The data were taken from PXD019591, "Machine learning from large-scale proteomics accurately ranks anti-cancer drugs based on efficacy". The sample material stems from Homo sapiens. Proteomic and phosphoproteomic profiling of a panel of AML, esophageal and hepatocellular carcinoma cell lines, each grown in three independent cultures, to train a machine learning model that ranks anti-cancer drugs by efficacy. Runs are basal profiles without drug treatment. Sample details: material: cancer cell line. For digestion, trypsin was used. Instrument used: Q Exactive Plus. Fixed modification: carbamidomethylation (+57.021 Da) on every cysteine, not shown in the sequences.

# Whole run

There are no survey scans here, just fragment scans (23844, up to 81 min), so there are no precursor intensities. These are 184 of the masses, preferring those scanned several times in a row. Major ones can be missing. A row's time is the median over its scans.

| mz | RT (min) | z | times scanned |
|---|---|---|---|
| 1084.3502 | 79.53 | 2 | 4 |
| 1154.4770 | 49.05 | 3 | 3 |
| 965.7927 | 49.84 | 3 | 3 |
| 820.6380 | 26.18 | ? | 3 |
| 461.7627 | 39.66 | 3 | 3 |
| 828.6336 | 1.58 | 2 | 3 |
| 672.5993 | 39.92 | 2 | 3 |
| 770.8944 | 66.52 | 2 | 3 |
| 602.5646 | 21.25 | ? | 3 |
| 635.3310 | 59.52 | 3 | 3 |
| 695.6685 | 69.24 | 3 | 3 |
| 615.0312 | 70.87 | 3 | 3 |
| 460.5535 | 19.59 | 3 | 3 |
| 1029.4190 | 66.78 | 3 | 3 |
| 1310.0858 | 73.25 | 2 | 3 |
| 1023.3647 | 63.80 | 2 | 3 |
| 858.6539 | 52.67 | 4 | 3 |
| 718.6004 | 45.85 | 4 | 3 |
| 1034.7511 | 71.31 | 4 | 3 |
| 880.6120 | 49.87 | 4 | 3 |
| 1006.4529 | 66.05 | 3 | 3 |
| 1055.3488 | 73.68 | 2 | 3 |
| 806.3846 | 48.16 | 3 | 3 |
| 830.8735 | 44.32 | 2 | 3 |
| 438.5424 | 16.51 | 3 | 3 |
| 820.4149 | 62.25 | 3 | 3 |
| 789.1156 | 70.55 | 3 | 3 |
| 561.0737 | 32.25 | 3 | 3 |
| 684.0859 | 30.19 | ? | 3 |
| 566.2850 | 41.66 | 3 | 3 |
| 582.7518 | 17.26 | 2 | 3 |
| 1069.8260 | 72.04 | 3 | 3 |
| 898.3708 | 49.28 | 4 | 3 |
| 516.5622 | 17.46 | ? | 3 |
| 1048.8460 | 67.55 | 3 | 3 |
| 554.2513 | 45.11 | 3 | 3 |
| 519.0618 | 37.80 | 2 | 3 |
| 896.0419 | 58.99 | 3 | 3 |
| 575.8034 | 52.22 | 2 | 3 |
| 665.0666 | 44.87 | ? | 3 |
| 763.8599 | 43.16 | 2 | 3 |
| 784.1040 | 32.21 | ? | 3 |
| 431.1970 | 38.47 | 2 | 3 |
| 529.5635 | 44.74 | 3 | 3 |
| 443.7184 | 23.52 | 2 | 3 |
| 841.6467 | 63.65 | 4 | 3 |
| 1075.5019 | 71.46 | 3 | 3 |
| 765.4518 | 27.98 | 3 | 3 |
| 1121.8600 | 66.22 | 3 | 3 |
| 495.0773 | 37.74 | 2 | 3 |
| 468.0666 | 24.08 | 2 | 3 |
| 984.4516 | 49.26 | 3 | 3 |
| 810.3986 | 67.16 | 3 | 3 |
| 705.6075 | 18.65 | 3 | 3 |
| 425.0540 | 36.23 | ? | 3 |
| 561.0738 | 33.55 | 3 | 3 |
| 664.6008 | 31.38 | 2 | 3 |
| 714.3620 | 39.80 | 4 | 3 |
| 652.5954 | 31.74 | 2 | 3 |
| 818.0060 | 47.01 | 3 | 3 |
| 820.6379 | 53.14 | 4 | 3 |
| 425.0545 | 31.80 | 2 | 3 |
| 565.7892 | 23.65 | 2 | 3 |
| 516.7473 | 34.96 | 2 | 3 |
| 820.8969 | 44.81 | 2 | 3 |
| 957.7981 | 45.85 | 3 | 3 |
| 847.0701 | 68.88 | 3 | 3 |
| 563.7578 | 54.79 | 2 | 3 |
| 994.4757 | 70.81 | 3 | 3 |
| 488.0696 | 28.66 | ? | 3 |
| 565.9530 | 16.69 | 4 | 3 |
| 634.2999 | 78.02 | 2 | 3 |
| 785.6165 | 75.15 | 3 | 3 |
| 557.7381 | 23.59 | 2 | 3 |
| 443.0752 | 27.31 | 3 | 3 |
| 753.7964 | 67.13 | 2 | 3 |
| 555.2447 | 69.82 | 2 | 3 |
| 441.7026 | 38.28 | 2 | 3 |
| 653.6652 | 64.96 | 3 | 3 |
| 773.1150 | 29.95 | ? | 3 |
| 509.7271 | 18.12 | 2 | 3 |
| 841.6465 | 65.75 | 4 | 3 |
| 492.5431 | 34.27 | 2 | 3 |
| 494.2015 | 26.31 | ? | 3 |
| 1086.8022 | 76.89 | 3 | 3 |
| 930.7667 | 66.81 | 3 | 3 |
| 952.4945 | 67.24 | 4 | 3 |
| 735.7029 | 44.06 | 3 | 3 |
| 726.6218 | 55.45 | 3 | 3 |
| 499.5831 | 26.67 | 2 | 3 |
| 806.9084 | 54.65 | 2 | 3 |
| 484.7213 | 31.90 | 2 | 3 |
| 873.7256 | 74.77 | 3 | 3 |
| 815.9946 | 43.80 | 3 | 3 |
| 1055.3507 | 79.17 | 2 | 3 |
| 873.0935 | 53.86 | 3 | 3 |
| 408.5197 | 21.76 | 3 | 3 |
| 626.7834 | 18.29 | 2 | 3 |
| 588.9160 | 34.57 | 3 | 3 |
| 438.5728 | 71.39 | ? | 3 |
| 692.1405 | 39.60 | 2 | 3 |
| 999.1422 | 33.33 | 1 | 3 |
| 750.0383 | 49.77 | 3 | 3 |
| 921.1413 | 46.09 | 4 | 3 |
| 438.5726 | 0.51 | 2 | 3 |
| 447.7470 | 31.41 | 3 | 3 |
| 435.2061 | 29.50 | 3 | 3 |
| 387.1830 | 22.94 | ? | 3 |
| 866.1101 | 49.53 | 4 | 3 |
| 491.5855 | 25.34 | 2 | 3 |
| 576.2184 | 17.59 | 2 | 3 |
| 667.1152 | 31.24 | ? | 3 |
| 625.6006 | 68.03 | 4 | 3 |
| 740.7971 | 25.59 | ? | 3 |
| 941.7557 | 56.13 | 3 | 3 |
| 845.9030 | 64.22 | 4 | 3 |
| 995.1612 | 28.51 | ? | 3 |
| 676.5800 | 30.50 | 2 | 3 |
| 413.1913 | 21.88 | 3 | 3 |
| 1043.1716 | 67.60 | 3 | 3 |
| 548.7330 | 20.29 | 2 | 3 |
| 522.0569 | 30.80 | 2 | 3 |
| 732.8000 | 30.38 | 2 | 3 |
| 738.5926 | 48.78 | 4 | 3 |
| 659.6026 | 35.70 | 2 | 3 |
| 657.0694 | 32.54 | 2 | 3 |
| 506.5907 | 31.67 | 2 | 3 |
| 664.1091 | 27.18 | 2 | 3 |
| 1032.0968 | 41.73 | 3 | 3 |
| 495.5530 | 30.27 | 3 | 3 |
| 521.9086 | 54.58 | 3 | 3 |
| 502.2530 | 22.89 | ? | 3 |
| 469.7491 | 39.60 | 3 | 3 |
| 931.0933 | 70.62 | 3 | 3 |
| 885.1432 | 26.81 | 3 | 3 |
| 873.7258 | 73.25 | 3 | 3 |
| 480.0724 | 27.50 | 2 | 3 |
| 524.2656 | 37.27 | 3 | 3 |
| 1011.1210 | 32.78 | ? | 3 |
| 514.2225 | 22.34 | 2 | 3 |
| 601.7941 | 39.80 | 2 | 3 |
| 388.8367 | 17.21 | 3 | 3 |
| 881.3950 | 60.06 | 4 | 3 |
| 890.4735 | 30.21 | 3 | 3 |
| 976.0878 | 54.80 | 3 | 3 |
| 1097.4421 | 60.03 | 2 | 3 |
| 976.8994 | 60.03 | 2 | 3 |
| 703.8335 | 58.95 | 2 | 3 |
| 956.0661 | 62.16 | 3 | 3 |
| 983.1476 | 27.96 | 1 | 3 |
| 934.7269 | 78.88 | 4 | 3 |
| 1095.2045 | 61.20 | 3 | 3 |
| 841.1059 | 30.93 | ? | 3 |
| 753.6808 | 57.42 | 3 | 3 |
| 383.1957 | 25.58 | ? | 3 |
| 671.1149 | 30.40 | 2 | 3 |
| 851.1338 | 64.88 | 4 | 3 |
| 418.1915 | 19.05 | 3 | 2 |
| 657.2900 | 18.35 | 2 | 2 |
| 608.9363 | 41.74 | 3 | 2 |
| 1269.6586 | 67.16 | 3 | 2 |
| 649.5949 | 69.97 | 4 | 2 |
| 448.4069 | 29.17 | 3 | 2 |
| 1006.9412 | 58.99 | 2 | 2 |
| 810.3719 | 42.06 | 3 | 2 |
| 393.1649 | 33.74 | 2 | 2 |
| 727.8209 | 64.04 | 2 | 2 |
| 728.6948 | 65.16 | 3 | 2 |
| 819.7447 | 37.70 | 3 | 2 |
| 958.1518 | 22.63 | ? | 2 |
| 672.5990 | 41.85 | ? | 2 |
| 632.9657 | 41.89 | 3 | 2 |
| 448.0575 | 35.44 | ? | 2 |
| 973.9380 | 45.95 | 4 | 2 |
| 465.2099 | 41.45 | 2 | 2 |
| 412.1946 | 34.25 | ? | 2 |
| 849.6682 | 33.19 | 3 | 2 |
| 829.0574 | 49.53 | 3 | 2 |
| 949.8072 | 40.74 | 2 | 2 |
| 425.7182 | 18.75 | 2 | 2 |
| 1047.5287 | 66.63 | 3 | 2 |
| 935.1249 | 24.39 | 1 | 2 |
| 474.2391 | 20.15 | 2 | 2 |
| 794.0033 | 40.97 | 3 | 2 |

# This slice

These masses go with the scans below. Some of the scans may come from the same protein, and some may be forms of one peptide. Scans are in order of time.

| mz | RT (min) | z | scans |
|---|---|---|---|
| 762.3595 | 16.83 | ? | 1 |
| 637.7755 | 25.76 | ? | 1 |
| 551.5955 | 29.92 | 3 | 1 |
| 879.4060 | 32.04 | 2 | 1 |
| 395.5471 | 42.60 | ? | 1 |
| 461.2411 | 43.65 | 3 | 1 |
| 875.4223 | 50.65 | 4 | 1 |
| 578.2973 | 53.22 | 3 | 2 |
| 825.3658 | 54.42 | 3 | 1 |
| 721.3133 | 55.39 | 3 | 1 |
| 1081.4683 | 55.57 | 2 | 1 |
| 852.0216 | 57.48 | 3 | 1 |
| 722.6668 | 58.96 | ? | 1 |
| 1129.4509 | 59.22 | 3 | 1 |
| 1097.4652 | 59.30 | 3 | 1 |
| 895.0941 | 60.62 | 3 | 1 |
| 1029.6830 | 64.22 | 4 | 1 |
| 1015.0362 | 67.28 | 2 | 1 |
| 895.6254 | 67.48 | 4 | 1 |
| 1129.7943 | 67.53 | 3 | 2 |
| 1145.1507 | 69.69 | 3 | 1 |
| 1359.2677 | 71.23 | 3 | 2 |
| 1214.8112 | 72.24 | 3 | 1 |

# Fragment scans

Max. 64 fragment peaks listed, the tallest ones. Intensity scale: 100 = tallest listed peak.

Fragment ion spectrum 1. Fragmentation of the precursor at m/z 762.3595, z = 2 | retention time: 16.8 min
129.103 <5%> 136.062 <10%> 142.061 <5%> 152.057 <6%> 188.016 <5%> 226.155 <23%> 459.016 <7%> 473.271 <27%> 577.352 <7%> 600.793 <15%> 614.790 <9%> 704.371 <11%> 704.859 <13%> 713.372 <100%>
Interpreted peaks: [(713.372, "parent-H3PO4^2+"), (473.271, "y4"), (226.155, "b2"), (600.793, "y11-H3PO4^2+"), (129.103, "y1-H2O")]
Candidate: KPS[+79.9663]NASEKEPTQK
Estimated confidence: about even, 40%
Other candidates: KPSNAS[+79.9663]EKEPTQK (less likely, 20%)

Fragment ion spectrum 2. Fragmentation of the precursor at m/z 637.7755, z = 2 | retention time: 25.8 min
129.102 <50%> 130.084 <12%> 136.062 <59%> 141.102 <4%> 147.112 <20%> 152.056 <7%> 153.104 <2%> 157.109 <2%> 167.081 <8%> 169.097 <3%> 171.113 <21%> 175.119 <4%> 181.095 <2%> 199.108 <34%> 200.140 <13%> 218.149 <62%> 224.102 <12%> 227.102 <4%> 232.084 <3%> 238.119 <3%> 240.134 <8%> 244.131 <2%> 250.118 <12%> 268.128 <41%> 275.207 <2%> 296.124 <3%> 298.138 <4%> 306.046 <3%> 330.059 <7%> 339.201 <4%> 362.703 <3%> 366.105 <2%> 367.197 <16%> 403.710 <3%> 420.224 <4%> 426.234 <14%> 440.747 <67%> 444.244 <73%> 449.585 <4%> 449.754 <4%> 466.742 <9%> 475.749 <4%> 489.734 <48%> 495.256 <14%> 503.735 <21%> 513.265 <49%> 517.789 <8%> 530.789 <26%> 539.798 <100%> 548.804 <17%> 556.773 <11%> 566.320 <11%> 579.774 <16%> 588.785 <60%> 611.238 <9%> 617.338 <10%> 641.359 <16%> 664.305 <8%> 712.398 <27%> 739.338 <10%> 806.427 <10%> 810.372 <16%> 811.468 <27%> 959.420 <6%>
Interpreted peaks: [(444.244, "y4"), (218.149, "y2"), (588.785, "parent-H3PO4^2+"), (129.102, "y1-H2O"), (513.265, "y5-H3PO4"), (489.734, "y9-H3PO4^2+"), (268.128, "b3-H3PO4"), (199.108, "b2"), (712.398, "y7-H3PO4"), (811.468, "y8-H3PO4"), (171.113, "a2"), (147.112, "y1"), (810.372, "y7"), (367.197, "b4-H3PO4"), (641.359, "y6-H3PO4"), (426.234, "y4-H2O"), (200.140, "y2-H2O"), (130.084, "y1-NH3"), (739.338, "y6"), (611.238, "y5"), (664.305, "b6"), (959.420, "b9-H3PO4"), (227.102, "int(PE)"), (298.138, "int(PEA)"), (366.105, "b3"), (181.095, "b2-H2O")]
Candidate: TPS[+79.9663]VAKS[+79.9663]PEAK
Estimated confidence: highly likely, 95%
Other candidates: none

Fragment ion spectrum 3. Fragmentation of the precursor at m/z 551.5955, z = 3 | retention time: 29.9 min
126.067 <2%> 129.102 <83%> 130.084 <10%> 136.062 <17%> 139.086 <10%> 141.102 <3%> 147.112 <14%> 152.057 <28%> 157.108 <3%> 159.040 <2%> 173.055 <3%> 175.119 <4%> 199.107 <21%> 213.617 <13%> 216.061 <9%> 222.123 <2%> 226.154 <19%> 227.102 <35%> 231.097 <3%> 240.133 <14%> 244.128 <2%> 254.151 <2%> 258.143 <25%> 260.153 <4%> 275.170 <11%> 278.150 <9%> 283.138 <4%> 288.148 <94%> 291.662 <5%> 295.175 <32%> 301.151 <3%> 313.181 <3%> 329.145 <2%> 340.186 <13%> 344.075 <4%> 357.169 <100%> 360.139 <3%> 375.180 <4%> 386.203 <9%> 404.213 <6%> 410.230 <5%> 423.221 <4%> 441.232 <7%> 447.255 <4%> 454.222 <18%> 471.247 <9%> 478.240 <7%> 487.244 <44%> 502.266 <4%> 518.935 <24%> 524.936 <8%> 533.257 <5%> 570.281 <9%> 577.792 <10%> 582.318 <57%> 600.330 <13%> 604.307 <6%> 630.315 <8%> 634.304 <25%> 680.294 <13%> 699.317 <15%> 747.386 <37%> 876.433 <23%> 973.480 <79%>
Interpreted peaks: [(357.169, "b3-H3PO4"), (288.148, "b2"), (129.102, "y1-H2O"), (973.480, "y8"), (582.318, "b5-H3PO4"), (487.244, "y8^2+"), (747.386, "y6"), (227.102, "int(PE)"), (258.143, "y2-NH3"), (634.304, "y5"), (518.935, "parent-H3PO4^3+"), (876.433, "y7"), (199.107, "int(PE-CO)"), (226.154, "int(PK)"), (454.222, "b4-H3PO4"), (699.317, "int(PELTEE)"), (147.112, "y1"), (340.186, "b6-H3PO4^2+"), (680.294, "b5"), (275.170, "y2"), (130.084, "y1-NH3"), (386.203, "y3-H2O"), (441.232, "int(PELT)"), (478.240, "y8-H2O^2+"), (404.213, "y3"), (533.257, "y4"), (291.662, "b5-H3PO4^2+"), (260.153, "a2"), (231.097, "int(TE)"), (360.139, "int(TEE)")]
Candidate: RMS[+79.9663]PKPELTEEQK
Estimated confidence: almost certain, 99%
Other candidates: none

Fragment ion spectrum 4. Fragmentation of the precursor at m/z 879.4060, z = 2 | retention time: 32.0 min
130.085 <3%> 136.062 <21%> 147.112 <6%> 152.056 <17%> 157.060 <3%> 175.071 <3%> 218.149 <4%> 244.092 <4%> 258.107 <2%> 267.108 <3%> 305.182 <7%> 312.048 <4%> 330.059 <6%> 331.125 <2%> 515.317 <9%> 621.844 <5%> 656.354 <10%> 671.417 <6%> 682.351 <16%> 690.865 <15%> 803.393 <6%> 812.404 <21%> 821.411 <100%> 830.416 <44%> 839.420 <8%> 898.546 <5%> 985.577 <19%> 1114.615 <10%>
Interpreted peaks: [(830.416, "parent-H3PO4^2+"), (985.577, "y9"), (1114.615, "y10"), (656.354, "y12-H3PO4^2+"), (515.317, "y5"), (305.182, "y3"), (147.112, "y1"), (671.417, "y6"), (898.546, "y8"), (621.844, "y11^2+"), (244.092, "b3-H2O"), (218.149, "y2"), (157.060, "b2-H2O"), (175.071, "b2"), (130.085, "y1-NH3"), (331.125, "b4-H2O")]
Candidate: SSSSS[+79.9663]QESLNRPLSAK
Estimated confidence: more likely than not, 70%
Other candidates: SSS[+79.9663]SSQESLNRPLSAK (less likely, 20%); SSSS[+79.9663]SQESLNRPLSAK (less likely, 5%)

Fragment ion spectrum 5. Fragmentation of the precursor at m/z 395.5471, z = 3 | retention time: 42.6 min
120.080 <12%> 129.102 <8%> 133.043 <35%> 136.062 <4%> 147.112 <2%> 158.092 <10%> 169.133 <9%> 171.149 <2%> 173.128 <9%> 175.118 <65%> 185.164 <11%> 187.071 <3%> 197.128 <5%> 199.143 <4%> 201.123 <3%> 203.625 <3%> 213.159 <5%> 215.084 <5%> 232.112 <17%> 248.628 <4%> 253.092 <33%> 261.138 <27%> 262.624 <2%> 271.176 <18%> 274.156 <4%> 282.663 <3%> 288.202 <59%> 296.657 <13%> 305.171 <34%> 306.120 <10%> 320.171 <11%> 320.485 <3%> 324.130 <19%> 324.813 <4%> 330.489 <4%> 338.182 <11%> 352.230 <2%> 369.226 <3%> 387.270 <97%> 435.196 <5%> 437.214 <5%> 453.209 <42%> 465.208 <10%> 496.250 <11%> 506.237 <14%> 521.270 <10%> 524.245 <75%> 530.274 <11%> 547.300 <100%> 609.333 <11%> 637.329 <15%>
Interpreted peaks: [(175.118, "y1"), (133.043, "immonium C(cam)"), (305.171, "b5^2+"), (253.092, "b2-H2O"), (296.657, "b5-NH3^2+"), (496.250, "b4"), (609.333, "b5"), (158.092, "y1-NH3"), (248.628, "b4^2+")]
Candidate: [+42.0106]-MPPKLLCAGR
Estimated confidence: about even, 40%
Other candidates: none

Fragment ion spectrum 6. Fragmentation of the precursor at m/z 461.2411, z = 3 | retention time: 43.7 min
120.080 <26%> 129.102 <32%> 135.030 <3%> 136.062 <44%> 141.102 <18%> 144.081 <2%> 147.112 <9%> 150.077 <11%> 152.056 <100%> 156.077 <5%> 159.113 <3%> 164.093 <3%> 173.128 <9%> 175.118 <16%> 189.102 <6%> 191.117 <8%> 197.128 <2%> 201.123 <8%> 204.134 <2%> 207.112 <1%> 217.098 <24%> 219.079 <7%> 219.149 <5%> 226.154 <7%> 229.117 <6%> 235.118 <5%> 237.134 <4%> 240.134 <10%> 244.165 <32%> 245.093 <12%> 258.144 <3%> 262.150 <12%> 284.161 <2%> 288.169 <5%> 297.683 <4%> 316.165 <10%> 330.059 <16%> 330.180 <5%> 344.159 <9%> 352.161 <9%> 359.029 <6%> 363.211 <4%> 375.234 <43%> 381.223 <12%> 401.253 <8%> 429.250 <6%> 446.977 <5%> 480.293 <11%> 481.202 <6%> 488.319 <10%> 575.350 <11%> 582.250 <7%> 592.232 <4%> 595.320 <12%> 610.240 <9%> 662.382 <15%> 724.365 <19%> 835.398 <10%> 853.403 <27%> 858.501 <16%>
Interpreted peaks: [(375.234, "y3"), (175.118, "y1"), (858.501, "y8"), (662.382, "y6"), (262.150, "y2"), (575.350, "y5"), (488.319, "y4")]
Candidate: S[+79.9663]VEKPVSSILSR
Estimated confidence: almost certain, 99%
Other candidates: none

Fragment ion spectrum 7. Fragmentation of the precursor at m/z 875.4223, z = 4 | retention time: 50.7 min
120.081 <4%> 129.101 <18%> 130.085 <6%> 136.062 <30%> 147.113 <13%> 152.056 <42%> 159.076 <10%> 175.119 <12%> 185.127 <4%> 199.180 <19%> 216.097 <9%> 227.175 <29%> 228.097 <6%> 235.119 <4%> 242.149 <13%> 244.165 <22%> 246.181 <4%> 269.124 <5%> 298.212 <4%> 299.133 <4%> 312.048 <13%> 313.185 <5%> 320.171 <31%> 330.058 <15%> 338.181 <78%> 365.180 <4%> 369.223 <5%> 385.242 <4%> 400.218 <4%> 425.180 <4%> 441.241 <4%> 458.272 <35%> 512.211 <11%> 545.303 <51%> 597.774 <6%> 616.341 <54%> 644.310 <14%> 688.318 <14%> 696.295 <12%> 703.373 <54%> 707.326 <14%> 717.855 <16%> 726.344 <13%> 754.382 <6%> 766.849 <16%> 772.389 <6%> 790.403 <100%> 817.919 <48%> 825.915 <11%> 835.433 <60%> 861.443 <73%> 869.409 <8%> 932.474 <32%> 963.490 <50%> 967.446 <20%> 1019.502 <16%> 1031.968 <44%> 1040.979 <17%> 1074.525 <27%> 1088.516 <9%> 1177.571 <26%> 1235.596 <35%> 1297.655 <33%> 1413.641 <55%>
Interpreted peaks: [(790.403, "y8"), (861.443, "y9"), (616.341, "y6"), (703.373, "y7"), (545.303, "y5"), (1031.968, "b21-H2O^2+"), (458.272, "y4"), (932.474, "y10"), (1177.571, "y13"), (1040.979, "b21^2+"), (1019.502, "y11"), (644.310, "y14-H2O^2+"), (175.119, "y1"), (772.389, "y8-H2O"), (597.774, "b11^2+"), (313.185, "int(LQA)"), (441.241, "y4-NH3"), (400.218, "int(LQAS)")]
Candidate: INKTS[+79.9663]PVTASDPAGPSYAAATLQASSAASSASPVSR
Estimated confidence: about even, 60%
Other candidates: INKT[+79.9663]SPVTASDPAGPSYAAATLQASSAASSASPVSR (less likely, 15%); INKTSPVTAS[+79.9663]DPAGPSYAAATLQASSAASSASPVSR (less likely, 5%)

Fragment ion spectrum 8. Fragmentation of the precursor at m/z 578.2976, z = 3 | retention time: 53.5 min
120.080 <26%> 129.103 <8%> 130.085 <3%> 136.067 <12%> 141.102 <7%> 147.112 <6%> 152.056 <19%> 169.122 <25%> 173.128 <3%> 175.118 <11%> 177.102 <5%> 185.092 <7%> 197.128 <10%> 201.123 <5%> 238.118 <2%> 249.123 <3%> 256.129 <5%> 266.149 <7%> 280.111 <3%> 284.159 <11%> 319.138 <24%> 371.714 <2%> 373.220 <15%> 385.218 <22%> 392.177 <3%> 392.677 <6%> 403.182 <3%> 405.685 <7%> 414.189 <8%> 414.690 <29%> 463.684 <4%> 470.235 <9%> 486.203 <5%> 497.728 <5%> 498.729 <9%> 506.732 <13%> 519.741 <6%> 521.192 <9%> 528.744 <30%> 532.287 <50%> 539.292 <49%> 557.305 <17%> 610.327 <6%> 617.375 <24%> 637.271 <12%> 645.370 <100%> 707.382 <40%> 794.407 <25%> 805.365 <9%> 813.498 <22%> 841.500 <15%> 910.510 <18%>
Interpreted peaks: [(645.370, "b5"), (532.287, "b4"), (539.292, "y5-H3PO4"), (707.382, "y7-H3PO4"), (120.080, "immonium F"), (794.407, "y8-H3PO4"), (617.375, "a5"), (319.138, "y5^2+"), (385.218, "b3"), (813.498, "a7"), (910.510, "b8-H2O"), (841.500, "b7"), (373.220, "y3"), (637.271, "y5"), (284.159, "int(PVS)"), (175.118, "y1"), (197.128, "int(PV)"), (805.365, "y7"), (266.149, "int(PAP)"), (185.092, "int(SP)"), (610.327, "y6-H3PO4"), (256.129, "int(SPA)"), (403.182, "y7^2+"), (238.118, "int(SPA-H2O)"), (371.714, "b6^2+")]
Candidate: RIDFIPVSPAPS[+79.9663]PTR
Estimated confidence: almost certain, 98%
Other candidates: none

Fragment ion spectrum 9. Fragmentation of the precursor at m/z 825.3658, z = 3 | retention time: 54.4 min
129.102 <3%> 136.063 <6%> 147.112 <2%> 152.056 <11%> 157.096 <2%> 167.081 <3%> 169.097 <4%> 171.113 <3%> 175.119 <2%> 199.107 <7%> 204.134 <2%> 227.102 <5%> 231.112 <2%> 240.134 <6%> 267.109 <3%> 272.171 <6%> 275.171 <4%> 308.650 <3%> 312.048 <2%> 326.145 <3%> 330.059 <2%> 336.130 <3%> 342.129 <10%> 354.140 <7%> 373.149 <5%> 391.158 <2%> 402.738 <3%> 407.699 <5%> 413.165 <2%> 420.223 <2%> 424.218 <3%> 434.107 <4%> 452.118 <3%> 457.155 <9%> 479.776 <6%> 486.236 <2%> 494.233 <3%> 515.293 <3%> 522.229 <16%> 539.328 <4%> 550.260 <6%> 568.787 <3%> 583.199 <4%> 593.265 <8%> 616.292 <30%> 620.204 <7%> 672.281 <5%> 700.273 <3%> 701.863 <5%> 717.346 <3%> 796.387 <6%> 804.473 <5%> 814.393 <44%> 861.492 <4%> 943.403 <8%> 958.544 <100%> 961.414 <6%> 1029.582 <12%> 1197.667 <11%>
Interpreted peaks: [(814.393, "y8"), (616.292, "y6"), (342.129, "int(PED)"), (457.155, "int(PEDD)"), (796.387, "y8-H2O"), (373.149, "b3-H2O"), (407.699, "y8^2+"), (275.171, "y3"), (717.346, "y7"), (129.102, "y1-H2O"), (308.650, "y6^2+"), (413.165, "int(PEDA)"), (486.236, "b4-H2O"), (391.158, "b3"), (204.134, "y2"), (147.112, "y1")]
Candidate: EFNLDDNIPEDDSGVPTPEDAGK
Estimated confidence: highly likely, 90%
Other candidates: none

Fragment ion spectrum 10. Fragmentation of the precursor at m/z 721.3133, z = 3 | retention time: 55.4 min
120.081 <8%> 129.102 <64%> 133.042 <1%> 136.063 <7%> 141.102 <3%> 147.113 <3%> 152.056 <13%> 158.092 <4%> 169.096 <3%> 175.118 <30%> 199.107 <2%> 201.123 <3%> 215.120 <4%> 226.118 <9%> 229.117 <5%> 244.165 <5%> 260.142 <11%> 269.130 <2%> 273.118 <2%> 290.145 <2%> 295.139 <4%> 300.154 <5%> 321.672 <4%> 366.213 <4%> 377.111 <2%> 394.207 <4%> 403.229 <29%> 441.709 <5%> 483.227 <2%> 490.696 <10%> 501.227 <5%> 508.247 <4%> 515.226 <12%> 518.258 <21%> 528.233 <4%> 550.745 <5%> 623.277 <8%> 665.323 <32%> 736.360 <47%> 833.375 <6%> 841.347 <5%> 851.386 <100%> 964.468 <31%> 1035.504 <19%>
Interpreted peaks: [(851.386, "y7"), (736.360, "y6"), (665.323, "y5"), (964.468, "y8"), (175.118, "y1"), (403.229, "y3"), (518.258, "y4"), (1035.504, "y9"), (515.226, "b10-H3PO4^2+"), (260.142, "b2"), (490.696, "b9^2+"), (226.118, "int(PAG)"), (120.081, "immonium F"), (833.375, "y7-H2O"), (441.709, "b9-H3PO4^2+"), (229.117, "int(LD)"), (550.745, "b11-H3PO4^2+"), (501.227, "y4-NH3"), (300.154, "int(ALD)"), (158.092, "y1-NH3"), (169.096, "int(PA)"), (201.123, "int(LD-CO)"), (141.102, "int(PA-CO)"), (377.111, "int(NDM[+15.9949])"), (290.145, "y2"), (273.118, "y2-NH3")]
Candidate: MKPAGS[+79.9663]VNDM[+15.9949]ALDAFDLDR
Estimated confidence: almost certain, 98%
Other candidates: none

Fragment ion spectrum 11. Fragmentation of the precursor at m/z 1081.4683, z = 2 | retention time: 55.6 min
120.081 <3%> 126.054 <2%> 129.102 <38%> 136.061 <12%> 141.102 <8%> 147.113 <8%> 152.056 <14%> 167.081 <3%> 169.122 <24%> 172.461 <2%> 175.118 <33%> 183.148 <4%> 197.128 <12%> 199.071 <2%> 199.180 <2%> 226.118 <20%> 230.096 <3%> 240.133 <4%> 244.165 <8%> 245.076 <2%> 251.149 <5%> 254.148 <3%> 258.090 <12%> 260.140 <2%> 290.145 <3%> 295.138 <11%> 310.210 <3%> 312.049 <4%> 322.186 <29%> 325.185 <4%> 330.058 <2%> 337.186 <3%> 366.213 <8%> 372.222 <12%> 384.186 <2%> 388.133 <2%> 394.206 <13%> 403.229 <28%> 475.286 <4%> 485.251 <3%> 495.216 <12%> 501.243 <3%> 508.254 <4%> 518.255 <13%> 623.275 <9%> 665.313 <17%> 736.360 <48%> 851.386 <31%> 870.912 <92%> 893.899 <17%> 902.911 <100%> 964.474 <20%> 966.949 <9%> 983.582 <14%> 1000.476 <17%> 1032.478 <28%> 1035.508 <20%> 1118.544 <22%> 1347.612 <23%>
The same neutral mass as scan 10, in a different charge state and at about the same time. The peaks in common include that scan's y1, y2, y3, y4, y6, y7, y8 and y9.
Interpreted peaks: [(902.911, "y17-H3PO4^2+"), (736.360, "y6"), (175.118, "y1"), (851.386, "y7"), (1032.478, "parent-H3PO4^2+"), (403.229, "y3"), (1347.612, "y12-CH4SO"), (1118.544, "y10-CH4SO"), (226.118, "int(PAG)"), (964.474, "y8"), (1035.508, "y9"), (518.255, "y4"), (966.949, "y18-H3PO4^2+"), (120.081, "immonium F"), (485.251, "b5"), (290.145, "y2"), (260.140, "b2")]
Candidate: MKPAGS[+79.9663]VNDM[+15.9949]ALDAFDLDR
Estimated confidence: almost certain, 99%
Other candidates: none

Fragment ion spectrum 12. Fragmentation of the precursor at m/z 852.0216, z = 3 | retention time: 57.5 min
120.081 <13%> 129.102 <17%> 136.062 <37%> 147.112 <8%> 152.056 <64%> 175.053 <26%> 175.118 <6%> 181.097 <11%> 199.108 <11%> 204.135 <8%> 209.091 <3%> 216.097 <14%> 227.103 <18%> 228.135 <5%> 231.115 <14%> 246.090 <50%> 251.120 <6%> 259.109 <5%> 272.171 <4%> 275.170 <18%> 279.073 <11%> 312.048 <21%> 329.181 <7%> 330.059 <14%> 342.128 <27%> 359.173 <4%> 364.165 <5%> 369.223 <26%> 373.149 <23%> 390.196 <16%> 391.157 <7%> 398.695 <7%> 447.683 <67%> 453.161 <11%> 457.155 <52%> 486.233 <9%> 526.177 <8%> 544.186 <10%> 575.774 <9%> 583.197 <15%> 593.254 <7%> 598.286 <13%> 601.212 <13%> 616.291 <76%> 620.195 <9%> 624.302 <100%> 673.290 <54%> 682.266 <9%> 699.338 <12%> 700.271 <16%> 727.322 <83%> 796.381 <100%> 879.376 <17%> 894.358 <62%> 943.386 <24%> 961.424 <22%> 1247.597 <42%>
Relative to scan 9, this peptide measures about 79.97 Da heavier. Recurring here: scan 9's b3, y1, y2, y3 and y6. Shifted by that mass, divided by the ion's charge: scan 9's y8 to 894.358, y8^2+ to 447.683.
Interpreted peaks: [(796.381, "y8-H3PO4"), (616.291, "y6"), (447.683, "y8^2+"), (894.358, "y8"), (457.155, "int(PEDD)"), (342.128, "int(PED)"), (373.149, "b3-H2O"), (961.424, "b8"), (275.170, "y3"), (129.102, "y1-H2O"), (390.196, "y4"), (598.286, "y6-H2O"), (601.212, "int(PEDDSG)"), (120.081, "immonium F"), (544.186, "int(PEDDS)"), (486.233, "b4-H2O"), (620.195, "int(PT[+79.9663]PED)"), (204.135, "y2"), (147.112, "y1"), (398.695, "y8-H3PO4^2+"), (391.157, "b3"), (251.120, "y5-H2O^2+"), (259.109, "b2-H2O")]
Candidate: EFNLDDNIPEDDSGVPT[+79.9663]PEDAGK
Estimated confidence: highly likely, 90%
Other candidates: none

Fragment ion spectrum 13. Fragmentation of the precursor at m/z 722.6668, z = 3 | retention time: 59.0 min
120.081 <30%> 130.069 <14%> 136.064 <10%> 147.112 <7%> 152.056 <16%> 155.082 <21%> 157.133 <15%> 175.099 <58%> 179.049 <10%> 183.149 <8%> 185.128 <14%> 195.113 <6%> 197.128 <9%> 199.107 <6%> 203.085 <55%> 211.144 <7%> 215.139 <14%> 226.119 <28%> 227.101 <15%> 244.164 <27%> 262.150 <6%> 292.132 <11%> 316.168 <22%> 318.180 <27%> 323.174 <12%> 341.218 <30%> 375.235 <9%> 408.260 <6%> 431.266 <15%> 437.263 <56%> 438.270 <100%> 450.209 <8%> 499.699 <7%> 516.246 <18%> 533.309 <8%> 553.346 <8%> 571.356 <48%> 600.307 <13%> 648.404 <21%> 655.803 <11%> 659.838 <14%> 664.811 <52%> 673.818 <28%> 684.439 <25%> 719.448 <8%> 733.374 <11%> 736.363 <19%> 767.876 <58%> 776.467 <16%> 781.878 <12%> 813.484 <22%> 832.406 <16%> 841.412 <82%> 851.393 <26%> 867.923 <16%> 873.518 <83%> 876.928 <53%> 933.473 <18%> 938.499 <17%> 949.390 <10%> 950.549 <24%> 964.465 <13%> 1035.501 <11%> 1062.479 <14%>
Interpreted peaks: [(841.412, "y14-H3PO4^2+"), (767.876, "y13-H3PO4^2+"), (203.085, "b2"), (876.928, "y15-H3PO4^2+"), (571.356, "y5"), (120.081, "immonium F"), (684.439, "y6"), (950.549, "y8"), (316.168, "b3"), (813.484, "y7"), (933.473, "y16-H3PO4^2+"), (659.838, "y11-H2O^2+"), (733.374, "y12^2+"), (375.235, "y3"), (553.346, "y5-H2O"), (262.150, "y2")]
Candidate: MALAFS[+79.9663]EQEEHELPVLSR
Estimated confidence: almost certain, 99%
Other candidates: none

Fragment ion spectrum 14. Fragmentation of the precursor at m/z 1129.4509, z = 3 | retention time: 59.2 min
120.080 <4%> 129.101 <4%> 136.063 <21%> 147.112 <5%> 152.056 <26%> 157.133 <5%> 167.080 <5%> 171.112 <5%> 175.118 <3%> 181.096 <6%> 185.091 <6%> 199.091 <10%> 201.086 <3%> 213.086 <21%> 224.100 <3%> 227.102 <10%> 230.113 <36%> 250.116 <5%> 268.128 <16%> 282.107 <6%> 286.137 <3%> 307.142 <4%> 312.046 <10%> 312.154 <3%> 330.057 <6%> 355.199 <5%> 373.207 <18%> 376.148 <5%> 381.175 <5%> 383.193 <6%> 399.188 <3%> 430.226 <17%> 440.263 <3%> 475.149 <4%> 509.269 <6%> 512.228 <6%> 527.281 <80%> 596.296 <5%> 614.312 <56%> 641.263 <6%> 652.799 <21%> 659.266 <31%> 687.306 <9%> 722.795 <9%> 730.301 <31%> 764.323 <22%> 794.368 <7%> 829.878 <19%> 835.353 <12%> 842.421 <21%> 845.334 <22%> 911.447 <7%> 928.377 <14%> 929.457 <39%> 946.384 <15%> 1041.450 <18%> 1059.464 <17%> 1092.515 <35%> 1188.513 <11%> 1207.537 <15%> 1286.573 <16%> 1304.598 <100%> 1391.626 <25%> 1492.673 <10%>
Interpreted peaks: [(1304.598, "y12"), (527.281, "y5"), (614.312, "y6"), (929.457, "y9"), (1092.515, "y10"), (659.266, "b6-H3PO4"), (730.301, "b7-H3PO4"), (1391.626, "y13"), (845.334, "b8-H3PO4"), (213.086, "int(PD)"), (842.421, "y8"), (652.799, "y12^2+"), (829.878, "y16-H3PO4^2+"), (373.207, "y3"), (1059.464, "b10-H3PO4"), (430.226, "y4"), (1286.573, "y12-H2O"), (268.128, "int(PTS-H2O)"), (946.384, "b9-H3PO4"), (1207.537, "y11"), (1188.513, "b11-H3PO4"), (1492.673, "y14"), (227.102, "int(PE)"), (687.306, "y13-H2O^2+"), (911.447, "y9-H2O"), (383.193, "b4-H3PO4"), (185.091, "int(SP)"), (509.269, "y5-H2O"), (512.228, "b5-H3PO4"), (147.112, "y1"), (596.296, "y6-H2O"), (376.148, "int(PDY)"), (355.199, "y3-H2O"), (167.080, "int(SP-H2O)"), (157.133, "a2"), (381.175, "int(PGPE)"), (129.101, "y1-H2O"), (286.137, "int(PTS)")]
Candidate: ALS[+79.9663]EEM[+15.9949]ADTLEEGSAS[+79.9663]PTSPDYSLDSPGPEK
Estimated confidence: highly likely, 90%
Other candidates: none

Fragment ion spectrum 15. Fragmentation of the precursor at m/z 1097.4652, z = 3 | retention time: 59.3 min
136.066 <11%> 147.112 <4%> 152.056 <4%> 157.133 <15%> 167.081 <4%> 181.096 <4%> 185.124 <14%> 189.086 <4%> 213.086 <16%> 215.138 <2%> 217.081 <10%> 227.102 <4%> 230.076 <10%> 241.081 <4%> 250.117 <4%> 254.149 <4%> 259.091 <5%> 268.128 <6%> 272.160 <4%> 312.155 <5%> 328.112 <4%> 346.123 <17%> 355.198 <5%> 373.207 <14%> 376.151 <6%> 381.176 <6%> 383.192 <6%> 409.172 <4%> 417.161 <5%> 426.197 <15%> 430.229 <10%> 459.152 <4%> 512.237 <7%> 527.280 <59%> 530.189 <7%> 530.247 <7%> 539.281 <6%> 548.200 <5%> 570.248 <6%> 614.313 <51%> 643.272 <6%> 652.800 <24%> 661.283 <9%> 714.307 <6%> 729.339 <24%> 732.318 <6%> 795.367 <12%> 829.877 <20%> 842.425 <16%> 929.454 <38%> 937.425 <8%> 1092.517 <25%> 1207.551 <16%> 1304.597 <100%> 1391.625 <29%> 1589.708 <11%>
Relative to scan 14, the neutral mass is about 95.96 Da lighter. Shared peaks include that scan's y6, y8, y9, y10, y11, y12, y12^2+ and y13.
Interpreted peaks: [(1304.597, "y12"), (527.280, "y5"), (614.313, "y6"), (929.454, "y9"), (1391.625, "y13"), (1092.517, "y10"), (652.800, "y12^2+"), (729.339, "y7"), (829.877, "y16-H3PO4^2+"), (346.123, "int(SEE)"), (1207.551, "y11"), (213.086, "int(PD)"), (842.425, "y8"), (157.133, "a2"), (373.207, "y3"), (795.367, "y15^2+"), (217.081, "int(SE)"), (430.229, "y4"), (661.283, "b6"), (937.425, "y19-H3PO4^2+"), (530.247, "b5"), (512.237, "b5-H2O"), (732.318, "b7"), (643.272, "b6-H2O"), (381.176, "int(PGPE)"), (714.307, "b7-H2O"), (383.192, "b4-H2O"), (376.151, "int(PDY)"), (355.198, "y3-H2O"), (259.091, "int(EE)"), (328.112, "int(SEE-H2O)"), (189.086, "int(TS)"), (272.160, "b3"), (254.149, "b3-H2O"), (241.081, "int(EE-H2O)"), (227.102, "int(PE)"), (147.112, "y1"), (215.138, "int(TL)")]
Candidate: ALSEEMADTLEEGSAS[+79.9663]PTSPDYSLDSPGPEK
Estimated confidence: highly likely, 95%
Other candidates: none

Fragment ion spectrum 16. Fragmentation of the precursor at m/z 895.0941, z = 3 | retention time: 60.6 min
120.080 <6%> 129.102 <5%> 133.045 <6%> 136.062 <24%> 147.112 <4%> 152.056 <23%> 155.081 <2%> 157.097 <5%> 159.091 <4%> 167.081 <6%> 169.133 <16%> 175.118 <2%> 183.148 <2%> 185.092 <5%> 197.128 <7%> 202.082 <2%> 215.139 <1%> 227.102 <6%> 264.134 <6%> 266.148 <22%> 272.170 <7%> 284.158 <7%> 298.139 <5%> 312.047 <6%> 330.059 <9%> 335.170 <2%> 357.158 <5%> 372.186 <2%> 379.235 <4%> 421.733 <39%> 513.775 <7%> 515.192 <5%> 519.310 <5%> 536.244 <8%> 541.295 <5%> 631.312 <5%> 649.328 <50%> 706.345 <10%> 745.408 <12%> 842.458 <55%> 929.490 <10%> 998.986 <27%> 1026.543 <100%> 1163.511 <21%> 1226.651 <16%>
Interpreted peaks: [(1026.543, "y10"), (842.458, "y8"), (649.328, "b7-H3PO4"), (421.733, "y8^2+"), (266.148, "int(PPA)"), (1163.511, "b12-H3PO4"), (1226.651, "y12"), (169.133, "int(PV-CO)"), (745.408, "y7"), (706.345, "b8-H3PO4"), (929.490, "y9"), (536.244, "b6-H3PO4"), (284.158, "int(PVS)"), (513.775, "y10^2+"), (197.128, "int(PV)"), (227.102, "int(PE)"), (167.081, "int(PS-H2O)"), (185.092, "int(PS)"), (298.139, "int(PEA)"), (519.310, "y5"), (357.158, "int(CPV)"), (157.097, "int(PS-CO)"), (129.102, "y1-H2O"), (147.112, "y1"), (379.235, "int(PPAL)"), (202.082, "b2"), (155.081, "int(GP)"), (215.139, "int(TL)")]
Candidate: SNS[+79.9663]PPALGPEACPVSLPSPPEASTLK
Estimated confidence: more likely than not, 80%
Other candidates: S[+79.9663]NSPPALGPEACPVSLPSPPEASTLK (less likely, 10%)

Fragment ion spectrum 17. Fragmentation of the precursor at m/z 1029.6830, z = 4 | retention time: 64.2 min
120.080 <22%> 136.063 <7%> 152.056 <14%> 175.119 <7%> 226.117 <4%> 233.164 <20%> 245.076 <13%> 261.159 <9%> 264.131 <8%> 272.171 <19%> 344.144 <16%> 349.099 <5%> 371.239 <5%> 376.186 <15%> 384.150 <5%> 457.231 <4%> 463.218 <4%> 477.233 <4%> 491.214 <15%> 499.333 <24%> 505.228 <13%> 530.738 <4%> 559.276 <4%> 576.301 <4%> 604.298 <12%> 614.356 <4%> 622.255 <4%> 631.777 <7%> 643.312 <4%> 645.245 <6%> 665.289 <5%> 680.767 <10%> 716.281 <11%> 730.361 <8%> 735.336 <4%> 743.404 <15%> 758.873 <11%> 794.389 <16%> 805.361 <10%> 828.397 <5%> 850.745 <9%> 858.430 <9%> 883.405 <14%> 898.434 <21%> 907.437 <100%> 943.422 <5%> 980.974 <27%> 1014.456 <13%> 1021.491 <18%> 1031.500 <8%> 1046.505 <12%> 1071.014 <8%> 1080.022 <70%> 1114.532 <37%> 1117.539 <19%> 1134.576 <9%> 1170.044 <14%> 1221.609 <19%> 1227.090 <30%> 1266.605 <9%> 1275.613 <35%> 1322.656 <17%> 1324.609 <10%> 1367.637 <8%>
Interpreted peaks: [(907.437, "y16^2+"), (1080.022, "y19^2+"), (1114.532, "y20-H3PO4^2+"), (1275.613, "y23-H3PO4^2+"), (1227.090, "y22-H3PO4^2+"), (980.974, "y17^2+"), (499.333, "y4"), (120.080, "immonium F"), (898.434, "y16-H2O^2+"), (233.164, "a2"), (1221.609, "y10"), (272.171, "y2"), (1021.491, "y8"), (1322.656, "y11"), (794.389, "y14^2+"), (344.144, "int(DEV)"), (491.214, "int(FDEV)"), (376.186, "b3"), (743.404, "y6"), (883.405, "y23^3+"), (245.076, "int(DE)"), (505.228, "b4"), (604.298, "b5"), (758.873, "y13^2+"), (1324.609, "y23^2+"), (858.430, "y7"), (261.159, "b2"), (1134.576, "y9"), (730.361, "y12^2+"), (1031.500, "y18^2+"), (1071.014, "y19-H2O^2+"), (175.119, "y1"), (349.099, "int(MGC)"), (371.239, "y3"), (643.312, "int(PTFPEA)"), (576.301, "a5"), (735.336, "b6"), (559.276, "y9-NH3^2+"), (226.117, "int(PQ)"), (614.356, "y5"), (477.233, "a4")]
Candidate: IFDEVMGCFSDS[+79.9663]PPQS[+79.9663]PTFPEAGHTSLYDEDKVPR
Estimated confidence: more likely than not, 75%
Other candidates: IFDEVMGCFS[+79.9663]DSPPQS[+79.9663]PTFPEAGHTSLYDEDKVPR (less likely, 25%)

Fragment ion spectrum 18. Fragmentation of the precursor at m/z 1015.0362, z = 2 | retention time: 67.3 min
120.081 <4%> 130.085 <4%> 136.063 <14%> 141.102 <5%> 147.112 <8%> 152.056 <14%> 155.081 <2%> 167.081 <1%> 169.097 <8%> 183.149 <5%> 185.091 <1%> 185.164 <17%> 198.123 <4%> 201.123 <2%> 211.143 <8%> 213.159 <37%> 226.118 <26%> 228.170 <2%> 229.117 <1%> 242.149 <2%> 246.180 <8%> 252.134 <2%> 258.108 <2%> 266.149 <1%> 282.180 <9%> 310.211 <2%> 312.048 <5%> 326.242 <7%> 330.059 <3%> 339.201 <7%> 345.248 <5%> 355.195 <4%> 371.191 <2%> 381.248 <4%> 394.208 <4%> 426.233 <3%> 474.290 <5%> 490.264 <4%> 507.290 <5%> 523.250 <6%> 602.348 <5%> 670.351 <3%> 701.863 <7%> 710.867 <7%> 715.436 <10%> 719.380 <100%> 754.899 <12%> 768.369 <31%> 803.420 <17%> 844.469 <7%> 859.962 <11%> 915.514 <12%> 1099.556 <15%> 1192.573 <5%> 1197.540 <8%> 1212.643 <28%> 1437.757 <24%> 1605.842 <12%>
Interpreted peaks: [(719.380, "y13-H3PO4^2+"), (213.159, "b2"), (768.369, "y13^2+"), (1212.643, "y11-H3PO4"), (226.118, "int(PQ)"), (1437.757, "y13-H3PO4"), (803.420, "y15-H3PO4^2+"), (185.164, "a2"), (1099.556, "y10-H3PO4"), (915.514, "y8"), (754.899, "y14-H3PO4^2+"), (1605.842, "y15-H3PO4"), (859.962, "y16-H3PO4^2+"), (715.436, "y6"), (282.180, "int(LPA)"), (1197.540, "y10"), (169.097, "int(PA)"), (147.112, "y1"), (246.180, "y2"), (211.143, "int(LP)"), (326.242, "b3"), (339.201, "int(PQI)"), (844.469, "y7"), (602.348, "y5"), (345.248, "y3"), (183.149, "int(LP-CO)"), (474.290, "y4"), (507.290, "int(PAPQI)"), (141.102, "int(PA-CO)"), (198.123, "int(PQ-CO)"), (130.085, "y1-NH3"), (381.248, "int(VLPA)"), (394.208, "int(PAPQ)"), (242.149, "int(QI)"), (228.170, "y2-H2O"), (258.108, "int(QE)"), (371.191, "int(ELQ)"), (310.211, "int(VLP)"), (201.123, "int(EV-CO)"), (266.149, "int(PAP)"), (229.117, "int(EV)")]
Candidate: LVLPAPQIS[+79.9663]DAELQEVVK
Estimated confidence: almost certain, 99%
Other candidates: none

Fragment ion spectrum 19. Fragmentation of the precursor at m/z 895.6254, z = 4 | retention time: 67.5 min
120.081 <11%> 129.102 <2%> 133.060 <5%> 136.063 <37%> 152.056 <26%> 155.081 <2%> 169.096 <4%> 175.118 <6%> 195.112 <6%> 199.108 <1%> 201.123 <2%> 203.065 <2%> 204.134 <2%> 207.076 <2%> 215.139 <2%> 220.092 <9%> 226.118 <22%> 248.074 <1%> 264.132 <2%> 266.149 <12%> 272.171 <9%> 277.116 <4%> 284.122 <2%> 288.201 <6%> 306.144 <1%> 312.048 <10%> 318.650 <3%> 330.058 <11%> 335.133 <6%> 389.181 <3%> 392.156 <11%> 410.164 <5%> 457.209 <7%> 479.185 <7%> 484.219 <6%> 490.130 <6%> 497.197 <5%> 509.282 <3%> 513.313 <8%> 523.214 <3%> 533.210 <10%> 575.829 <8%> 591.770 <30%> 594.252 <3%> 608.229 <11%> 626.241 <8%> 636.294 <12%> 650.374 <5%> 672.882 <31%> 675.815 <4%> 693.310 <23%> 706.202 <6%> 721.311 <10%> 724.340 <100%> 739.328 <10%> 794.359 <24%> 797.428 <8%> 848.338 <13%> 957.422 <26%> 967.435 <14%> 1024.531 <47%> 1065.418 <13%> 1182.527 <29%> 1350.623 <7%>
Interpreted peaks: [(724.340, "y13^2+"), (591.770, "y10^2+"), (1182.527, "y10"), (957.422, "y8"), (794.359, "y7"), (693.310, "y6"), (266.149, "int(PPA)"), (636.294, "y5"), (120.081, "immonium F"), (1350.623, "y12"), (175.118, "y1"), (675.815, "y12^2+"), (389.181, "int(PQY)"), (318.650, "y5^2+")]
Candidate: QASTGSELCS[+79.9663]PSPGSGSFGEEPPAPQYTGPFCGR
Estimated confidence: less likely, 20%
Other candidates: QASTGSELCSPS[+79.9663]PGSGSFGEEPPAPQYTGPFCGR (less likely, 15%); QASTGS[+79.9663]ELCSPSPGSGSFGEEPPAPQYTGPFCGR (less likely, 10%); QAS[+79.9663]TGSELCSPSPGSGSFGEEPPAPQYTGPFCGR (less likely, 5%)

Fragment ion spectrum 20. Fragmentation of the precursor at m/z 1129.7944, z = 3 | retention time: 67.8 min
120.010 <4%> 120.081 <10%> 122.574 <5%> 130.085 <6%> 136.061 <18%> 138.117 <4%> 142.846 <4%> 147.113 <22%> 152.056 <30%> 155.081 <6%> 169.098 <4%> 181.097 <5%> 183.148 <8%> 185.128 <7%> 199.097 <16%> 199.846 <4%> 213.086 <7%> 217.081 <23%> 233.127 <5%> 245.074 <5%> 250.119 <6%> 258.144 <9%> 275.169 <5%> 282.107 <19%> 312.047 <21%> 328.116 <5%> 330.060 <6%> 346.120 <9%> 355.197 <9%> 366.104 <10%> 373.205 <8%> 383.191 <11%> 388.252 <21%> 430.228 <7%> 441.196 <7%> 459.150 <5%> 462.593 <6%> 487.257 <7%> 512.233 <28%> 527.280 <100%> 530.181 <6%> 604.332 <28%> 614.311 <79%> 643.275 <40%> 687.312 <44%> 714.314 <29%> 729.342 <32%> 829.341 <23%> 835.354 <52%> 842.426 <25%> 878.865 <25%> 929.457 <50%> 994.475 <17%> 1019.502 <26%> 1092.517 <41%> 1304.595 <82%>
Interpreted peaks: [(527.280, "y5"), (1304.595, "y12"), (614.311, "y6"), (835.354, "y15^2+"), (929.457, "y9"), (687.312, "y13-H3PO4^2+"), (1092.517, "y10"), (729.342, "y7"), (512.233, "b5-H3PO4"), (878.865, "y16^2+"), (842.426, "y8"), (217.081, "int(DT)"), (147.113, "y1"), (383.191, "b4-H3PO4"), (366.104, "int(PTS[+79.9663])"), (355.197, "y3-H2O"), (258.144, "y2-H2O"), (373.205, "y3"), (185.128, "b2"), (213.086, "int(PD)"), (430.228, "y4"), (155.081, "int(PG)"), (130.085, "y1-NH3")]
Candidate: ALS[+79.9663]EEM[+15.9949]ADTLEEGSASPTS[+79.9663]PDYSLDSPGPEK as its M+1 isotope
Estimated confidence: about even, 55%
Other candidates: ALSEEM[+15.9949]ADT[+79.9663]LEEGSASPTS[+79.9663]PDYSLDSPGPEK as its M+1 isotope (less likely, 15%); ALSEEM[+15.9949]ADTLEEGS[+79.9663]ASPTS[+79.9663]PDYSLDSPGPEK as its M+1 isotope (less likely, 10%); ALSEEM[+15.9949]ADTLEEGSAS[+79.9663]PTS[+79.9663]PDYSLDSPGPEK as its M+1 isotope (less likely, 5%)

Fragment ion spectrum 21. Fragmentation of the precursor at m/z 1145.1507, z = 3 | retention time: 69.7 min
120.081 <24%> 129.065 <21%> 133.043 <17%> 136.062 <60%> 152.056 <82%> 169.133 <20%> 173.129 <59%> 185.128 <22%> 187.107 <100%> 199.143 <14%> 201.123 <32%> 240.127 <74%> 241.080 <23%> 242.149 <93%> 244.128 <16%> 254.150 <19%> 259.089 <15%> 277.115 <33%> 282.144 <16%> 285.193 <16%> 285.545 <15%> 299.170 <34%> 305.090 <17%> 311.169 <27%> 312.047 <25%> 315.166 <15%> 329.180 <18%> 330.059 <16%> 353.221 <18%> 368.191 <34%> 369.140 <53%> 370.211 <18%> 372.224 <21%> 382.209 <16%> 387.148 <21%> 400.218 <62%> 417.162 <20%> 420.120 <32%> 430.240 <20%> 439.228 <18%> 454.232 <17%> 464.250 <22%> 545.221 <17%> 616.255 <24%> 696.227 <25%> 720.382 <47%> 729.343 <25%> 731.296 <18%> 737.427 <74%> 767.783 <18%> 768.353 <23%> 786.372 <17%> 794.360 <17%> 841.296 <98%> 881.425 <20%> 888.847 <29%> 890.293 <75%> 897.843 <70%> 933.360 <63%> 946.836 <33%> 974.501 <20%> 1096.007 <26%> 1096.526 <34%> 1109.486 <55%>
Interpreted peaks: [(187.107, "y2"), (242.149, "int(LAG)"), (890.293, "b16^2+"), (897.843, "b17-H3PO4^2+"), (933.360, "b18-H3PO4^2+"), (369.140, "int(EEQ-H2O)"), (299.170, "int(LQG)"), (946.836, "b17^2+"), (420.120, "b4"), (696.227, "b6"), (120.081, "immonium F"), (387.148, "int(EEQ)"), (417.162, "int(GTEE)"), (329.180, "int(SLAG)"), (370.211, "int(QLQ)"), (133.043, "immonium C(cam)"), (305.090, "int(SGC)"), (244.128, "y3"), (315.166, "y4")]
Candidate: DSGCFEGS[+79.9663]ESGRDDAELAGTEEQLQGLSLAGAP
Estimated confidence: about even, 55%
Other candidates: DSGCFEGSES[+79.9663]GRDDAELAGTEEQLQGLSLAGAP (less likely, 35%)

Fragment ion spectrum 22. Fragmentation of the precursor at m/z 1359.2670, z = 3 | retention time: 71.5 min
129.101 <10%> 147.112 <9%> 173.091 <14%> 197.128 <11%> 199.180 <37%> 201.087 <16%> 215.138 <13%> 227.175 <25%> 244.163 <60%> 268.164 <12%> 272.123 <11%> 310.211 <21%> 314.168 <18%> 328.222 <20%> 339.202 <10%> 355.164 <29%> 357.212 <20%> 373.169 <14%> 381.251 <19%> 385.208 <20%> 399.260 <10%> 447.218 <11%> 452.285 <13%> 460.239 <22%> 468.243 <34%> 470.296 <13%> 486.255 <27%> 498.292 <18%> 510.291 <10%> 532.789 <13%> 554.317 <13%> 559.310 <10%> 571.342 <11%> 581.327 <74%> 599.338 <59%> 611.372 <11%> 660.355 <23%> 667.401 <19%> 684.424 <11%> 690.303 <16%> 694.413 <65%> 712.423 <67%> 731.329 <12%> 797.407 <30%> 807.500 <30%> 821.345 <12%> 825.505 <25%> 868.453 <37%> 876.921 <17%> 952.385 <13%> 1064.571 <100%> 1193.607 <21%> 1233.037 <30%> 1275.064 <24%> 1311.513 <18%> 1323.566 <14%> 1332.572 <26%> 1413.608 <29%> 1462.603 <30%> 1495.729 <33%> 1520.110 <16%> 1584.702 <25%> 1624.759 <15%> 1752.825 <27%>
Interpreted peaks: [(1064.571, "y10"), (581.327, "b6-H2O"), (712.423, "b7"), (694.413, "b7-H2O"), (244.163, "y2"), (599.338, "b6"), (199.180, "a2"), (868.453, "y8"), (1495.729, "y14"), (807.500, "b8-H2O"), (797.407, "y7"), (1752.825, "y17"), (227.175, "b2"), (825.505, "b8"), (660.355, "y6"), (460.239, "y4"), (1193.607, "y11"), (310.211, "b3-H2O"), (328.222, "b3"), (357.212, "int(LTAA)"), (385.208, "int(AAEL)"), (381.251, "b4-H2O"), (314.168, "int(AEL)"), (876.921, "y17^2+"), (201.087, "int(AE)"), (373.169, "int(TAAE)"), (173.091, "int(TA)"), (452.285, "b5-H2O"), (532.789, "y10^2+"), (215.138, "int(LT)"), (470.296, "b5"), (268.164, "int(PVA)"), (684.424, "a7"), (571.342, "a6"), (197.128, "int(PV)"), (272.123, "int(AAE)"), (399.260, "b4"), (129.101, "y1-H2O"), (559.310, "y5"), (147.112, "y1")]
Candidate: LLTAAELLLDY[+79.9663]DTGS[+79.9663]EEAEEGAESSQEPVAHTVSEPK
Estimated confidence: about even, 40%
Other candidates: LLTAAELLLDYDT[+79.9663]GS[+79.9663]EEAEEGAESSQEPVAHTVSEPK (less likely, 35%); LLTAAELLLDY[+79.9663]DT[+79.9663]GSEEAEEGAESSQEPVAHTVSEPK (less likely, 25%)

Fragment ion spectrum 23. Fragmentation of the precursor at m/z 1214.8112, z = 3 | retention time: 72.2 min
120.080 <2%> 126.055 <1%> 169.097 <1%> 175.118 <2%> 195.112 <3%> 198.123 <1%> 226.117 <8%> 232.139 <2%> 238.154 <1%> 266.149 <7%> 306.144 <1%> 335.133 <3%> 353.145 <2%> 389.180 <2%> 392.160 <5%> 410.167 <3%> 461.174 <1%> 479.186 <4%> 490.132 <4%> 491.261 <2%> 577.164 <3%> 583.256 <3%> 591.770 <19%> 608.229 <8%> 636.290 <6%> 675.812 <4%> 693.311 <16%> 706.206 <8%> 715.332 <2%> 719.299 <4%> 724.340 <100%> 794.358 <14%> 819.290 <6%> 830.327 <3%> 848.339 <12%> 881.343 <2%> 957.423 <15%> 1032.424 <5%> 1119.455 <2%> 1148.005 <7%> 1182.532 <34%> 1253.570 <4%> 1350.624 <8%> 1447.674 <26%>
Interpreted peaks: [(724.340, "y13^2+"), (1182.532, "y10"), (1447.674, "y13"), (591.770, "y10^2+"), (693.311, "y6"), (957.423, "y8"), (794.358, "y7"), (226.117, "int(PQ)"), (706.206, "b7-H3PO4"), (1350.624, "y12"), (266.149, "int(PPA)"), (1148.005, "y22^2+"), (819.290, "b8-H3PO4"), (636.290, "y5"), (490.132, "b5-H2O"), (1253.570, "y11"), (675.812, "y12^2+"), (195.112, "int(PP)"), (583.256, "y10-NH3^2+"), (410.167, "b5-H3PO4"), (577.164, "b6-H3PO4"), (232.139, "y2"), (389.180, "int(PQY)"), (715.332, "y13-H2O^2+"), (353.145, "b4-H3PO4"), (491.261, "int(PPAPQ)"), (120.080, "immonium F"), (175.118, "y1"), (169.097, "int(PA)"), (198.123, "int(PQ-CO)")]
Candidate: [-17.0265]-QAS[+79.9663]TGS[+79.9663]ELCSPSPGSGSFGEEPPAPQYTGPFCGR
Estimated confidence: about even, 45%
Other candidates: [-17.0265]-QAST[+79.9663]GS[+79.9663]ELCSPSPGSGSFGEEPPAPQYTGPFCGR (less likely, 20%); [-17.0265]-QAS[+79.9663]TGSELCSPS[+79.9663]PGSGSFGEEPPAPQYTGPFCGR (less likely, 5%); [-17.0265]-QAS[+79.9663]TGSELCS[+79.9663]PSPGSGSFGEEPPAPQYTGPFCGR (less likely, 5%)

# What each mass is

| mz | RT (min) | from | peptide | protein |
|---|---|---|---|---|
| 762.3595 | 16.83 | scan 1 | KPS[+79.9663]NASEKEPTQK (only a guess) | SASH3, if the peptide is right |
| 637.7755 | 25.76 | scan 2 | TPS[+79.9663]VAKS[+79.9663]PEAK | EVL |
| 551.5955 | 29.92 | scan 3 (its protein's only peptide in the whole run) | RMS[+79.9663]PKPELTEEQK | CETN2 (rests on one peptide) |
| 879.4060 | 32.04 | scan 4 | SSSSS[+79.9663]QESLNRPLSAK (site uncertain) | CLASP1 |
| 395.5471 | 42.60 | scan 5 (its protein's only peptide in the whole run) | [+42.0106]-MPPKLLCAGR (only a guess) | TANGO2 (or a close relative), if the peptide is right (rests on one peptide) |
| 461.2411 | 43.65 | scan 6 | S[+79.9663]VEKPVSSILSR | EVL |
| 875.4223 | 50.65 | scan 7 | INKTS[+79.9663]PVTASDPAGPSYAAATLQASSAASSASPVSR (site uncertain) | XRCC1 |
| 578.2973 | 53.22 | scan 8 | RIDFIPVSPAPS[+79.9663]PTR | PABIR1 |
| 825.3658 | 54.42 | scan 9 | EFNLDDNIPEDDSGVPTPEDAGK | SASH3 |
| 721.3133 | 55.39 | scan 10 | MKPAGS[+79.9663]VNDM[+15.9949]ALDAFDLDR | EVL |
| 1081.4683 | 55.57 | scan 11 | MKPAGS[+79.9663]VNDM[+15.9949]ALDAFDLDR | EVL |
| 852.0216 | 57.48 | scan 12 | EFNLDDNIPEDDSGVPT[+79.9663]PEDAGK | SASH3 |
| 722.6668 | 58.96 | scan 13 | MALAFS[+79.9663]EQEEHELPVLSR | SASH3 |
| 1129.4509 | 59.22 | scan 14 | ALS[+79.9663]EEM[+15.9949]ADTLEEGSAS[+79.9663]PTSPDYSLDSPGPEK | SASH3 |
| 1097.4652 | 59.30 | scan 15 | ALSEEMADTLEEGSAS[+79.9663]PTSPDYSLDSPGPEK | SASH3 |
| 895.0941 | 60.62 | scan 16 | SNS[+79.9663]PPALGPEACPVSLPSPPEASTLK (site uncertain) | SHARPIN |
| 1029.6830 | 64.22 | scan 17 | IFDEVMGCFSDS[+79.9663]PPQS[+79.9663]PTFPEAGHTSLYDEDKVPR (site uncertain) | ACACA |
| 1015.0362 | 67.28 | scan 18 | LVLPAPQIS[+79.9663]DAELQEVVK | CDC5L |
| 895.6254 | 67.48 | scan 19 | QASTGSELCS[+79.9663]PSPGSGSFGEEPPAPQYTGPFCGR (only a guess) | SASH3, if the peptide is right |
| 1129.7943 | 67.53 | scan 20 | ALS[+79.9663]EEM[+15.9949]ADTLEEGSASPTS[+79.9663]PDYSLDSPGPEK as its M+1 isotope (site uncertain) | SASH3 |
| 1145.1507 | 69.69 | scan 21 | DSGCFEGS[+79.9663]ESGRDDAELAGTEEQLQGLSLAGAP (site uncertain) | SASH3 |
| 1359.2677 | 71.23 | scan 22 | LLTAAELLLDY[+79.9663]DTGS[+79.9663]EEAEEGAESSQEPVAHTVSEPK (site uncertain) | SASH3 |
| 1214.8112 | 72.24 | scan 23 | [-17.0265]-QAS[+79.9663]TGS[+79.9663]ELCSPSPGSGSFGEEPPAPQYTGPFCGR (only a guess) | SASH3, if the peptide is right |

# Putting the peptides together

- Scans 2, 6, 10 and 11: 3 peptides of Ena/VASP-like protein (EVL, Q9UI08). These scans cover residues 331-353 and 364-382 of its 416 residues.
- Scans 9, 12, 13, 14, 15, 20, 21 and 22: 5 peptides of SAM and SH3 domain-containing protein 3 (SASH3, O75995). These scans cover residues 45-67, 95-143, 306-342 and 348-380 of its 380 residues. Scans 1, 19 and 23 may belong here too.